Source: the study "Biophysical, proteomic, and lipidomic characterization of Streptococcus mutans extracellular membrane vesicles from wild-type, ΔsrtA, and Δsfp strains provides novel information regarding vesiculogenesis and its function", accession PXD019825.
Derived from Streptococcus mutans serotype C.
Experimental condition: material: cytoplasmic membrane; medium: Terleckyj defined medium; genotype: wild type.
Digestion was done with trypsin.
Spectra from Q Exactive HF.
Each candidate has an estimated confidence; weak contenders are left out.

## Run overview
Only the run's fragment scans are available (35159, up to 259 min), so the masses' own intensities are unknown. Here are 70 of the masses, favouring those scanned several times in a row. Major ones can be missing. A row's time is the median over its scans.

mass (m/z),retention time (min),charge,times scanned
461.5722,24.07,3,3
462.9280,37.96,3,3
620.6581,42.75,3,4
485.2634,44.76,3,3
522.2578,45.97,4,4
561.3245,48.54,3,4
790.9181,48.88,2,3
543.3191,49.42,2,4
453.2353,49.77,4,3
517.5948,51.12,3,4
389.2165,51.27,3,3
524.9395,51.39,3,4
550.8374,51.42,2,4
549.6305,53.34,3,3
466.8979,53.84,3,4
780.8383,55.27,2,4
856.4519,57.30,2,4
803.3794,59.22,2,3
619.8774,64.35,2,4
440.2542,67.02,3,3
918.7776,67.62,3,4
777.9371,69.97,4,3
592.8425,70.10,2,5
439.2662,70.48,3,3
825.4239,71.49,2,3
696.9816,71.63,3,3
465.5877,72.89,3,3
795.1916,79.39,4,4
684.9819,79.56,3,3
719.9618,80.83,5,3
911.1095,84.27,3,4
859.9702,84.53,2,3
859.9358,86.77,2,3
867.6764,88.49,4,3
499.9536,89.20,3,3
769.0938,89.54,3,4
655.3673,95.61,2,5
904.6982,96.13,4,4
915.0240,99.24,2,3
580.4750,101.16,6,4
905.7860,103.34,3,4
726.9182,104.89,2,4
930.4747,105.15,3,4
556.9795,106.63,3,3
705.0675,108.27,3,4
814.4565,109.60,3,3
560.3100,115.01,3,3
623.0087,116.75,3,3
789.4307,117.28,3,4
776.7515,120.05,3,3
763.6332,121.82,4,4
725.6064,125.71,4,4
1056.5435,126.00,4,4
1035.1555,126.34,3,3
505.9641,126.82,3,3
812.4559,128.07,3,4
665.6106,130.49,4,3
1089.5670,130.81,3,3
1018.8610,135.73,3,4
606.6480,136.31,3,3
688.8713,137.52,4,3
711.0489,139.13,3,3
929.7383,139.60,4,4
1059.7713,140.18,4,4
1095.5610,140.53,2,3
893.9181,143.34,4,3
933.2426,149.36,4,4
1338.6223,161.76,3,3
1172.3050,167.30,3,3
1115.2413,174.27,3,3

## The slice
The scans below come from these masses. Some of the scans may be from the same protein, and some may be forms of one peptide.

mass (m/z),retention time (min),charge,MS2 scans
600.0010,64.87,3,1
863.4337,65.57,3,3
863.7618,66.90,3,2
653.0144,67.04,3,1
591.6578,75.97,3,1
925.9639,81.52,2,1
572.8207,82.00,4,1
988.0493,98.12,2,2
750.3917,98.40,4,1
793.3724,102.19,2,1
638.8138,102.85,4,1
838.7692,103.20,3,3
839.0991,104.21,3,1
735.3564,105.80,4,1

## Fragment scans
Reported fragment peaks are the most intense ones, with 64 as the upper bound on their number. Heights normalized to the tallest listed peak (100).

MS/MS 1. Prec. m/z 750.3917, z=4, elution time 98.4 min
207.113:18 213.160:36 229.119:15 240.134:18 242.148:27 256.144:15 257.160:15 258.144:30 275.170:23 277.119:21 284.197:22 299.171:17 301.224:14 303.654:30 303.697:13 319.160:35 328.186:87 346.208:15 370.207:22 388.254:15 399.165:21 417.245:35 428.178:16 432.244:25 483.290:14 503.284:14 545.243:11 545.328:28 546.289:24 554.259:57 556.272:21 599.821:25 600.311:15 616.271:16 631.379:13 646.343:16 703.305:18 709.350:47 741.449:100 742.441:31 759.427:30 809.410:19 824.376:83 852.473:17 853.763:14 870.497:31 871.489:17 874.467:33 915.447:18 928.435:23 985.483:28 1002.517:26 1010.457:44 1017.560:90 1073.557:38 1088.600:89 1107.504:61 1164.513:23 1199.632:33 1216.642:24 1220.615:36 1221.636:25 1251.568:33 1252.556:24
Assignment: VIDLPSDQKPYVYFIFAQDQKDLQK (prob. 0.90)
Peak assignments:
* 275.17 = y2
* 388.25 = y3
* 503.28 = y4
* 631.38 = y5
* 759.43 = y6
* 874.47 = y7
* 1002.52 = y8
* 1073.56 = y9
* 1220.62 = y10
* 213.16 = b2
* 328.19 = b3
* 257.16 = y2-H2O
* 258.14 = y2-NH3
* 985.48 = y8-NH3
* 428.18 = int(PSDQ)
* 556.27 = int(PSDQK)
Apparently also in the isolation window: LGIQAFEPVLIDGK (2+, m/z 750.43): b3 284.20, y3 319.16, y4 432.24, b5 483.29, y5 545.33, y7 741.45, y8 870.50, y9 1017.56, y10 1088.60

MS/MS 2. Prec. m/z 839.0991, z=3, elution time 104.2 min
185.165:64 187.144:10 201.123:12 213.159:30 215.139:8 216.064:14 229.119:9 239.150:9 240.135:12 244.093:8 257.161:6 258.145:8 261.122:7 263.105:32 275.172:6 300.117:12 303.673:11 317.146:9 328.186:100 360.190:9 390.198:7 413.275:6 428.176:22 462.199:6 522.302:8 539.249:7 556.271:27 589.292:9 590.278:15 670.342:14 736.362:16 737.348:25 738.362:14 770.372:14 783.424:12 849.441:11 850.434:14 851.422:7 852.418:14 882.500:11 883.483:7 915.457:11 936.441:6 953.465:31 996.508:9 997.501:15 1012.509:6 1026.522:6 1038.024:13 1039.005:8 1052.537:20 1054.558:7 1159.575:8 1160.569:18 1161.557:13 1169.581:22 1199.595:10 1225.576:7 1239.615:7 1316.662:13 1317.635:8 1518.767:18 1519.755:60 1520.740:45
Against scan 1, this peptide measures about 483.26 Da lighter. Recurring here: that scan's b2, b3 and y2. Shifted by that mass: that scan's y10 to 737.35 (y6 here).
Assignment: VIDLPSDQKPYVYFIFAQ[Deamidated]DQK (prob. 0.95)
Peak assignments:
* 275.17 = y2
* 390.20 = y3
* 590.28 = y5
* 737.35 = y6
* 850.43 = y7
* 997.50 = y8
* 1160.57 = y9
* 1519.76 = y12
* 1038.02 = y17^2
* 213.16 = b2
* 328.19 = b3
* 1518.77 = b13
* 257.16 = y2-H2O
* 258.15 = y2-NH3
* 1199.60 = y20-H2O^2
* 851.42 = b8-NH3
* 1239.62 = b11-NH3
* 1054.56 = b18-H2O^2
* 185.17 = a2
* 201.12 = int(ID-CO)
* 229.12 = int(ID)
* 244.09 = int(DQ)
* 261.12 = int(PY)
* 300.12 = int(PSD)
* 360.19 = int(PYV)
* 428.18 = int(PSDQ)
* 556.27 = int(PSDQK)

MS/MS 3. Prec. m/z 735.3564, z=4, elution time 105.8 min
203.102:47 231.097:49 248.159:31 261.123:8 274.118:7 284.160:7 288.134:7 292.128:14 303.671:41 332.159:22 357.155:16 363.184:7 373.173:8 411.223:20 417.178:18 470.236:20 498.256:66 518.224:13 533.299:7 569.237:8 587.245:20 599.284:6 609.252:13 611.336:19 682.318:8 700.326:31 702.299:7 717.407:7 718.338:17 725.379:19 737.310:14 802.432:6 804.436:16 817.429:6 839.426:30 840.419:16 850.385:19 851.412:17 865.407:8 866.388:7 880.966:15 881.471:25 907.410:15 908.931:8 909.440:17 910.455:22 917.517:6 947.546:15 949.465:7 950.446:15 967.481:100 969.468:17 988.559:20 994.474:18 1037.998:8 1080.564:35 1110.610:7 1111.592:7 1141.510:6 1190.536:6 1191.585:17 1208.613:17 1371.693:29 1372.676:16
Assignment: TEWTSIFSGLDSDKYQIGANNISYTK (prob. 0.99)
Peak assignments:
* 248.16 = y2
* 411.22 = y3
* 498.26 = y4
* 611.34 = y5
* 725.38 = y6
* 839.43 = y7
* 910.46 = y8
* 967.48 = y9
* 1080.56 = y10
* 1208.61 = y11
* 1371.69 = y12
* 851.41 = y15^2
* 908.93 = y16^2
* 231.10 = b2
* 417.18 = b3
* 518.22 = b4
* 718.34 = b6
* 865.41 = b7
* 949.47 = y9-H2O
* 950.45 = y9-NH3
* 1191.59 = y11-NH3
* 587.25 = b5-H2O
* 700.33 = b6-H2O
* 203.10 = a2
* 288.13 = int(WT)
* 292.13 = int(YQ)
* 373.17 = int(SGLD)

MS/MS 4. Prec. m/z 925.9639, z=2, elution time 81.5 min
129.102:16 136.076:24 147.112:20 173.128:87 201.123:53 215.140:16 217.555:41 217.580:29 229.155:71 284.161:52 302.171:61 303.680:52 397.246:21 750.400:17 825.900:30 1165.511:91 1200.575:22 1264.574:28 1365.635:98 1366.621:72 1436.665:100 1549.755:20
Assignment: TVTLATVGTTNPFSYEK with a sodium ion in place of a proton (+21.982 Da); the site is not settled (prob. 0.40)
Peak assignments:
* 147.11 = y1
* 1165.51 = y10
* 1264.57 = y11
* 1365.64 = y12
* 1436.67 = y13
* 1549.76 = y14
* 825.90 = y15^2
* 201.12 = b2
* 302.17 = b3
* 129.10 = y1-H2O
* 284.16 = b3-H2O
* 397.25 = b4-H2O
* 173.13 = a2
* 215.14 = int(TL)
* 136.08 = immonium Y

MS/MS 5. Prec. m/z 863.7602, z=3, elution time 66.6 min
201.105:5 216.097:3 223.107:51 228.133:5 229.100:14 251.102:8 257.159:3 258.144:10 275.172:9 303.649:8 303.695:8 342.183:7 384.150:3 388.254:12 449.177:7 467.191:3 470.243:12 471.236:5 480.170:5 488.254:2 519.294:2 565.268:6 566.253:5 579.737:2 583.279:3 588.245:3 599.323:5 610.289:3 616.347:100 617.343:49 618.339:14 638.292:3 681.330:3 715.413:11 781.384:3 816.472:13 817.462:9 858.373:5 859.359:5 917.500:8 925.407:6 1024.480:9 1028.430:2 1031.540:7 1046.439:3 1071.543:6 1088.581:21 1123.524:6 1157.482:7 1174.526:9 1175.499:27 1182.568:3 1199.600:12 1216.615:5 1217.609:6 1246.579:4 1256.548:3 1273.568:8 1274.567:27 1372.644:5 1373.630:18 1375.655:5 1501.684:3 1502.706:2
Assignment: SYNDIAGHSTQ[Deamidated]VVQGNTTVPMLQK (prob. 0.98)
Peak assignments:
* 275.17 = y2
* 388.25 = y3
* 519.29 = y4
* 616.35 = y5
* 715.41 = y6
* 816.47 = y7
* 917.50 = y8
* 1031.54 = y9
* 1088.58 = y10
* 1216.62 = y11
* 251.10 = b2
* 480.17 = b4
* 858.37 = b8
* 1046.44 = b10
* 1175.50 = b11
* 588.25 = b11^2
* 1274.57 = b12
* 1373.63 = b13
* 1501.68 = b14
* 257.16 = y2-H2O
* 258.14 = y2-NH3
* 599.32 = y5-NH3
* 1071.54 = y10-NH3
* 1199.60 = y11-NH3
* 1028.43 = b10-H2O
* 1157.48 = b11-H2O
* 579.74 = b11-NH3^2
* 1256.55 = b12-H2O
* 223.11 = a2
* 201.11 = int(PM-CO)
* 216.10 = int(NT)
* 228.13 = int(VQ)
* 229.10 = int(PM)
* 342.18 = int(PML)
* 470.24 = int(PMLQ)
* 1217.61 = y11 isotope

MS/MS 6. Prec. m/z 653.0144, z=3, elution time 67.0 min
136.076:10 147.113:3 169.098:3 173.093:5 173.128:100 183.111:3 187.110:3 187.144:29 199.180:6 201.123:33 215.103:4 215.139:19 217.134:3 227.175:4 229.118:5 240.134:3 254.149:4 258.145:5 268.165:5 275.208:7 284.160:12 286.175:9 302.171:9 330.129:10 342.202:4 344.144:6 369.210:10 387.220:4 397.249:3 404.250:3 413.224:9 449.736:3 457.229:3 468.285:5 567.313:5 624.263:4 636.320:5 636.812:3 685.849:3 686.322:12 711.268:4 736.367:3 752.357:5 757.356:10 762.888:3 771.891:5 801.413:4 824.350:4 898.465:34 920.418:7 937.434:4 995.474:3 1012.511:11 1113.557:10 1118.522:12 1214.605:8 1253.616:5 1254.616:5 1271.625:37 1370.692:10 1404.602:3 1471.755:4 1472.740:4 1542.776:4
Assignment: TVTLATVGTTNPFSYEKK (prob. 0.99)
Peak assignments:
* 147.11 = y1
* 275.21 = y2
* 404.25 = y3
* 567.31 = y4
* 284.16 = y4^2
* 801.41 = y6
* 898.47 = y7
* 449.74 = y7^2
* 1012.51 = y8
* 1113.56 = y9
* 1214.61 = y10
* 1271.63 = y11
* 636.32 = y11^2
* 1370.69 = y12
* 685.85 = y12^2
* 1542.78 = y14
* 771.89 = y14^2
* 201.12 = b2
* 302.17 = b3
* 387.22 = y3-NH3
* 995.47 = y8-NH3
* 1253.62 = y11-H2O
* 762.89 = y14-H2O^2
* 183.11 = b2-H2O
* 468.29 = b5-H2O
* 173.13 = a2
* 173.09 = int(AT)
* 187.14 = int(TL-CO)
* 215.14 = int(TL)
* 240.13 = int(EK-H2O)
* 258.15 = int(EK)
* 268.17 = int(TLA-H2O)
* 286.18 = int(TLA)
* 624.26 = int(PFSYE)
* 752.36 = int(PFSYEK)
* 136.08 = immonium Y
* 1254.62 = y11-H2O isotope
Apparently also in the isolation window: VDDLLLITADHGNDPTYAGTDHTR (4+, m/z 653.32): b2 215.10, b3 330.13, y3 413.22, y6 686.32, y7 757.36, y8 920.42, y10 1118.52

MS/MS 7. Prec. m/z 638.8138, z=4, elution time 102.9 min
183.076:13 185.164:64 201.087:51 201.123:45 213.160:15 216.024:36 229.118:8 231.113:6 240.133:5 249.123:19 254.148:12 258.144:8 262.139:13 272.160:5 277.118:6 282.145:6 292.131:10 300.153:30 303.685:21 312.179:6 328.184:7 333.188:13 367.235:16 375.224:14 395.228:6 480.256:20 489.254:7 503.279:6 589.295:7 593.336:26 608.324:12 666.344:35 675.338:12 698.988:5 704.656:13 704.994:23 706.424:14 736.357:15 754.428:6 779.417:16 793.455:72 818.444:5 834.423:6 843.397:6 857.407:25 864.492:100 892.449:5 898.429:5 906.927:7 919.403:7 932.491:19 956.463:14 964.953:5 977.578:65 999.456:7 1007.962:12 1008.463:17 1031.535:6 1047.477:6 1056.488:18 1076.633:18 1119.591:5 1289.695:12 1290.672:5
Assignment: VIDLPSDQKPYVYFIFAQDQK + a calcium ion in place of two protons (+37.947 Da) (site open) (prob. 0.40)
Peak assignments:
* 589.30 = y5
* 736.36 = y6
* 1007.96 = y16^2
* 1056.49 = y17^2
* 704.66 = y17^3
* 213.16 = b2
* 328.18 = b3
* 258.14 = y2-NH3
* 999.46 = y16-NH3^2
* 1047.48 = y17-H2O^2
* 843.40 = b14-H2O^2
* 185.16 = a2
* 704.99 = y17^3 isotope
* 1008.46 = y16^2 isotope

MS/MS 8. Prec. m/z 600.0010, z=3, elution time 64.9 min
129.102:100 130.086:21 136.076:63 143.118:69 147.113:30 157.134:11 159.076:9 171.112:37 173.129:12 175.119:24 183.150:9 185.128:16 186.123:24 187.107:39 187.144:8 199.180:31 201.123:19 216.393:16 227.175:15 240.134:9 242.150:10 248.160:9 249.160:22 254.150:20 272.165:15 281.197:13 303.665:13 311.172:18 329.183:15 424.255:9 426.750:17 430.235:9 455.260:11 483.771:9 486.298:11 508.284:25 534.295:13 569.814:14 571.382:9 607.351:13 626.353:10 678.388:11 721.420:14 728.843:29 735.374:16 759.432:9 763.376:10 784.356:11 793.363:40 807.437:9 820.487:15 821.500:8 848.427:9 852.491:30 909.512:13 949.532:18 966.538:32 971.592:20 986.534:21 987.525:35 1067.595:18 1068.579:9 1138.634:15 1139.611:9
Assignment: GKLTGYDIEVAKEVFK selected as M+1 (prob. 0.90)
Peak assignments:
* 147.11 = y1
* 721.42 = y6
* 820.49 = y7
* 949.53 = y8
* 186.12 = b2
* 735.37 = b7
* 129.10 = y1-H2O
* 130.09 = y1-NH3
* 281.20 = b3-H2O
* 136.08 = immonium Y

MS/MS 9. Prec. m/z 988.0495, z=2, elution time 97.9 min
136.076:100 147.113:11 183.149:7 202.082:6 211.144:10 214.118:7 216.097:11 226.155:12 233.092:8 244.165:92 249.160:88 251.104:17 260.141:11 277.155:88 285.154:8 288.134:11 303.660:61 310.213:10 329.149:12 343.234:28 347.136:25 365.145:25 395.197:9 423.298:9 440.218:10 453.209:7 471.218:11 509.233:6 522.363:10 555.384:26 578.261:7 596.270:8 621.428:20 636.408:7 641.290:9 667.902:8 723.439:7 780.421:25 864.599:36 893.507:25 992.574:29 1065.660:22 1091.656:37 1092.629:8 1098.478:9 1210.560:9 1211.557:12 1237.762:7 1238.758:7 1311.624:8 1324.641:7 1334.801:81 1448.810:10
Assignment: YLYSNPTASNPLVLVVPK (prob. 0.99)
Peak assignments:
* 147.11 = y1
* 244.17 = y2
* 343.23 = y3
* 555.38 = y5
* 864.60 = y8
* 1065.66 = y10
* 1237.76 = y12
* 1334.80 = y13
* 667.90 = y13^2
* 277.16 = b2
* 440.22 = b3
* 641.29 = b5
* 226.16 = y2-H2O
* 509.23 = b4-H2O
* 249.16 = a2
* 183.15 = int(PL-CO)
* 202.08 = int(SN)
* 211.14 = int(PL)
* 233.09 = int(YS-H2O)
* 251.10 = int(YS)
* 310.21 = int(PLV)
* 347.14 = int(YSN-H2O)
* 365.15 = int(YSN)
* 423.30 = int(PLVL)
* 471.22 = int(PTASN)
* 522.36 = int(PLVLV)
* 136.08 = immonium Y
* 1238.76 = y12 isotope

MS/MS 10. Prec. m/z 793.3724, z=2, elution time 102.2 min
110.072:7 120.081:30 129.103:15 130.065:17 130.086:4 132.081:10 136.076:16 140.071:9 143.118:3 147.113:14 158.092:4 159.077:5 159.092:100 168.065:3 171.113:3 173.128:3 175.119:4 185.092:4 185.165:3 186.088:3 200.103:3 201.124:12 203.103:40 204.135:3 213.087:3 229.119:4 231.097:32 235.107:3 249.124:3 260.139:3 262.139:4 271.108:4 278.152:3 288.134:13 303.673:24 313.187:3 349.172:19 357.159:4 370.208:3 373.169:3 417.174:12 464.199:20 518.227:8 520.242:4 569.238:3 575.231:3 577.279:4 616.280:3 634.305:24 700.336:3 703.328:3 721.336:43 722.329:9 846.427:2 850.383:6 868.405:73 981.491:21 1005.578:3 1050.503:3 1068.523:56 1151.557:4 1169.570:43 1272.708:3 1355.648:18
Relative to scan 3, the neutral mass is about 1352.67 Da lighter. The peaks in common include scan 3's b2, b3 and b4.
Assignment: TEWTSIFSGLDSDK (prob. 0.99)
Peak assignments:
* 147.11 = y1
* 262.14 = y2
* 349.17 = y3
* 464.20 = y4
* 577.28 = y5
* 634.31 = y6
* 721.34 = y7
* 868.41 = y8
* 981.49 = y9
* 1068.52 = y10
* 1169.57 = y11
* 1355.65 = y12
* 231.10 = b2
* 417.17 = b3
* 518.23 = b4
* 129.10 = y1-H2O
* 130.09 = y1-NH3
* 703.33 = y7-H2O
* 1050.50 = y10-H2O
* 1151.56 = y11-H2O
* 213.09 = b2-H2O
* 700.34 = b6-H2O
* 203.10 = a2
* 143.12 = int(GL-CO)
* 171.11 = int(GL)
* 173.13 = int(SI-CO)
* 201.12 = int(SI)
* 229.12 = int(LD)
* 235.11 = int(FS)
* 260.14 = int(WT-CO)
* 288.13 = int(WT)
* 373.17 = int(SGLD)
* 120.08 = immonium F
* 159.09 = immonium W

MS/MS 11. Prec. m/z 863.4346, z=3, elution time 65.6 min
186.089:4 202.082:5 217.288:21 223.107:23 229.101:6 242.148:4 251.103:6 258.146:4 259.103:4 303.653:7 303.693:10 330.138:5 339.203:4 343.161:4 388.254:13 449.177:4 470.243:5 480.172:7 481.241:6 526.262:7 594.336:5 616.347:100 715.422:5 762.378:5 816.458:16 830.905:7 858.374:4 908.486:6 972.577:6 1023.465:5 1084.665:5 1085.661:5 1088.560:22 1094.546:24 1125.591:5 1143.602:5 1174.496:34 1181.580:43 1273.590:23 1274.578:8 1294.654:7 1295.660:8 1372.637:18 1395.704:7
Against scan 5, this peptide measures about 0.98 Da lighter. Shared peaks include that scan's b2, b4, b8, y3, y5, y6, y7 and y10. Shifted by that mass: that scan's b11 to 1174.50, b12 to 1273.59, b13 to 1372.64.
Assignment: SYNDIAGHSTQVVQGNTTVPMLQK (prob. 0.90)
Peak assignments:
* 388.25 = y3
* 616.35 = y5
* 715.42 = y6
* 816.46 = y7
* 1088.56 = y10
* 251.10 = b2
* 480.17 = b4
* 858.37 = b8
* 1174.50 = b11
* 1273.59 = b12
* 1372.64 = b13
* 258.15 = y2-NH3
* 223.11 = a2
* 186.09 = int(QG)
* 229.10 = int(PM)
* 242.15 = int(LQ)
* 343.16 = int(NDI)
* 470.24 = int(PMLQ)

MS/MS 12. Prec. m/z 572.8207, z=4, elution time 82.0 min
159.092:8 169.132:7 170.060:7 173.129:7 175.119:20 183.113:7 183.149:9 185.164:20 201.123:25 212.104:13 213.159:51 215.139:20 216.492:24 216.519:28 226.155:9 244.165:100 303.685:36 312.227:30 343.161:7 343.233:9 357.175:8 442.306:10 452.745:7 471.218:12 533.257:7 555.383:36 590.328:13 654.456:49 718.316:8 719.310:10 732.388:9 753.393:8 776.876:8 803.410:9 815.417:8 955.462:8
Relative to scan 9, this peptide measures about 313.17 Da heavier. Recurring here: that scan's y2, y3 and y5. Shifted by that mass: scan 9's b2 to 590.33 (b5 here), b3 to 753.39 (b6 here).
Assignment: ANKYLYSNPTASNPLVLVVPK (prob. 0.90)
Peak assignments:
* 244.17 = y2
* 343.23 = y3
* 442.31 = y4
* 555.38 = y5
* 654.46 = y6
* 590.33 = b5
* 753.39 = b6
* 226.16 = y2-H2O
* 312.23 = int(VLV)
* 357.18 = int(PTAS)
* 471.22 = int(PTASN)

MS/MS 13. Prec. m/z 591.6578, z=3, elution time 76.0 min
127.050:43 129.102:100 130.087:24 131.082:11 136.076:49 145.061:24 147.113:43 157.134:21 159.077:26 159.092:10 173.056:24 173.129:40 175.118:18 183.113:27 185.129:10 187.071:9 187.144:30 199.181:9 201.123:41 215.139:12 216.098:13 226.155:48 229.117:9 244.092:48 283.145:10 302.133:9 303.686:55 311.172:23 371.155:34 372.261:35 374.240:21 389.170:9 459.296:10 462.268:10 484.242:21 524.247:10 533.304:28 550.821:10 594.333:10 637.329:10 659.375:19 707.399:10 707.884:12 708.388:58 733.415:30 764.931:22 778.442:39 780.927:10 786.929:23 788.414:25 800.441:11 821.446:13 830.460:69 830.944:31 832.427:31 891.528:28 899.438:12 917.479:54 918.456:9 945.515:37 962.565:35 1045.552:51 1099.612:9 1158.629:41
Assignment: ISAETIIKEQ[Deamidated]GLDNLK (prob. 0.98)
Peak assignments:
* 147.11 = y1
* 374.24 = y3
* 659.38 = y6
* 788.41 = y7
* 1045.55 = y9
* 1158.63 = y10
* 786.93 = y14^2
* 201.12 = b2
* 129.10 = y1-H2O
* 130.09 = y1-NH3
* 899.44 = y8-H2O
* 821.45 = y15-H2O^2
* 183.11 = b2-H2O
* 484.24 = b5-H2O
* 173.13 = a2
* 302.13 = int(AET)
* 389.17 = int(SAET)

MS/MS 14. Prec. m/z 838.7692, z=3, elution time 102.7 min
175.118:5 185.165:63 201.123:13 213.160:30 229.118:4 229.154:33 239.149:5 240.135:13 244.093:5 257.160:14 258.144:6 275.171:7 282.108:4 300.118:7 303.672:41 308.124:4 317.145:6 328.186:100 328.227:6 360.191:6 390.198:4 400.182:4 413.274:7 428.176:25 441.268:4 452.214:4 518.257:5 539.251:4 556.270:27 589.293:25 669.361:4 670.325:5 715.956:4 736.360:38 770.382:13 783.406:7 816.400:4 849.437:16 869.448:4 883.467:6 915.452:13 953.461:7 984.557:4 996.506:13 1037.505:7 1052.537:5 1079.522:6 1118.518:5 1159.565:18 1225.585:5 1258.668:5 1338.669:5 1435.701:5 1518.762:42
Compared with scan 2, the neutral mass is about 0.99 Da lighter. The peaks in common include scan 2's b2, b3, b13, y2 and y3. Moved by the same mass: scan 2's y5 to 589.29, y6 to 736.36, y7 to 849.44, y8 to 996.51, y9 to 1159.57.
Assignment: VIDLPSDQKPYVYFIFAQDQK (prob. 0.99)
Peak assignments:
* 275.17 = y2
* 390.20 = y3
* 518.26 = y4
* 589.29 = y5
* 736.36 = y6
* 849.44 = y7
* 996.51 = y8
* 1159.57 = y9
* 1258.67 = y10
* 1037.51 = y17^2
* 213.16 = b2
* 328.19 = b3
* 441.27 = b4
* 1518.76 = b13
* 257.16 = y2-H2O
* 258.14 = y2-NH3
* 1338.67 = b12-NH3
* 669.36 = b12-H2O^2
* 185.17 = a2
* 413.27 = a4
* 201.12 = int(ID-CO)
* 229.12 = int(ID)
* 244.09 = int(DQ)
* 282.11 = int(PSD-H2O)
* 300.12 = int(PSD)
* 360.19 = int(PYV)
* 428.18 = int(PSDQ)
* 556.27 = int(PSDQK)
* 670.33 = int(PYVYF)
* 783.41 = int(PYVYFI)

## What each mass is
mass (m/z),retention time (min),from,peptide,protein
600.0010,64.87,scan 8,GKLTGYDIEVAKEVFK selected as M+1,Amino acid ABC transporter substrate-binding protein (A0AAX1K2E1)
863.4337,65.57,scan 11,SYNDIAGHSTQVVQGNTTVPMLQK,Amino acid ABC transporter substrate-binding protein (A0AAX1K2E1)
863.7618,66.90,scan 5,SYNDIAGHSTQ[Deamidated]VVQGNTTVPMLQK,Amino acid ABC transporter substrate-binding protein (A0AAX1K2E1)
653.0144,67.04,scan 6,TVTLATVGTTNPFSYEKK,Amino acid ABC transporter substrate-binding protein (A0AAX1K2E1)
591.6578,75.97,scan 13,ISAETIIKEQ[Deamidated]GLDNLK,Amino acid ABC transporter substrate-binding protein (A0AAX1K2E1)
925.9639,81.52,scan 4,"TVTLATVGTTNPFSYEK and a sodium ion in place of a proton (+21.982 Da), position not fixed by the fragments (only a guess)","Amino acid ABC transporter substrate-binding protein (A0AAX1K2E1), if the peptide is right"
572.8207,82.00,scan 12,ANKYLYSNPTASNPLVLVVPK,Amino acid ABC transporter substrate-binding protein (A0AAX1K2E1)
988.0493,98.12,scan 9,YLYSNPTASNPLVLVVPK,Amino acid ABC transporter substrate-binding protein (A0AAX1K2E1)
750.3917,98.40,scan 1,VIDLPSDQKPYVYFIFAQDQKDLQK,Amino acid ABC transporter substrate-binding protein (A0AAX1K2E1)
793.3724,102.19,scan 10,TEWTSIFSGLDSDK,Amino acid ABC transporter substrate-binding protein (A0AAX1K2E1)
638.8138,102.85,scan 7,"VIDLPSDQKPYVYFIFAQDQK, carrying a calcium ion in place of two protons (+37.947 Da) at an undetermined site (only a guess)","Amino acid ABC transporter substrate-binding protein (A0AAX1K2E1), if the peptide is right"
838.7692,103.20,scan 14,VIDLPSDQKPYVYFIFAQDQK,Amino acid ABC transporter substrate-binding protein (A0AAX1K2E1)
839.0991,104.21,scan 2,VIDLPSDQKPYVYFIFAQ[Deamidated]DQK,Amino acid ABC transporter substrate-binding protein (A0AAX1K2E1)
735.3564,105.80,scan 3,TEWTSIFSGLDSDKYQIGANNISYTK,Amino acid ABC transporter substrate-binding protein (A0AAX1K2E1)

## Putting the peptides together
- Scans 1, 2, 3, 5, 6, 8, 9, 10, 11, 12, 13 and 14: 10 peptides of Amino acid ABC transporter substrate-binding protein (IGS65_008915, A0AAX1K2E1). These scans cover residues 31-64, 76-101, 104-124, 130-153 and 192-232 of its 267 residues. Scans 4 and 7 may belong here too.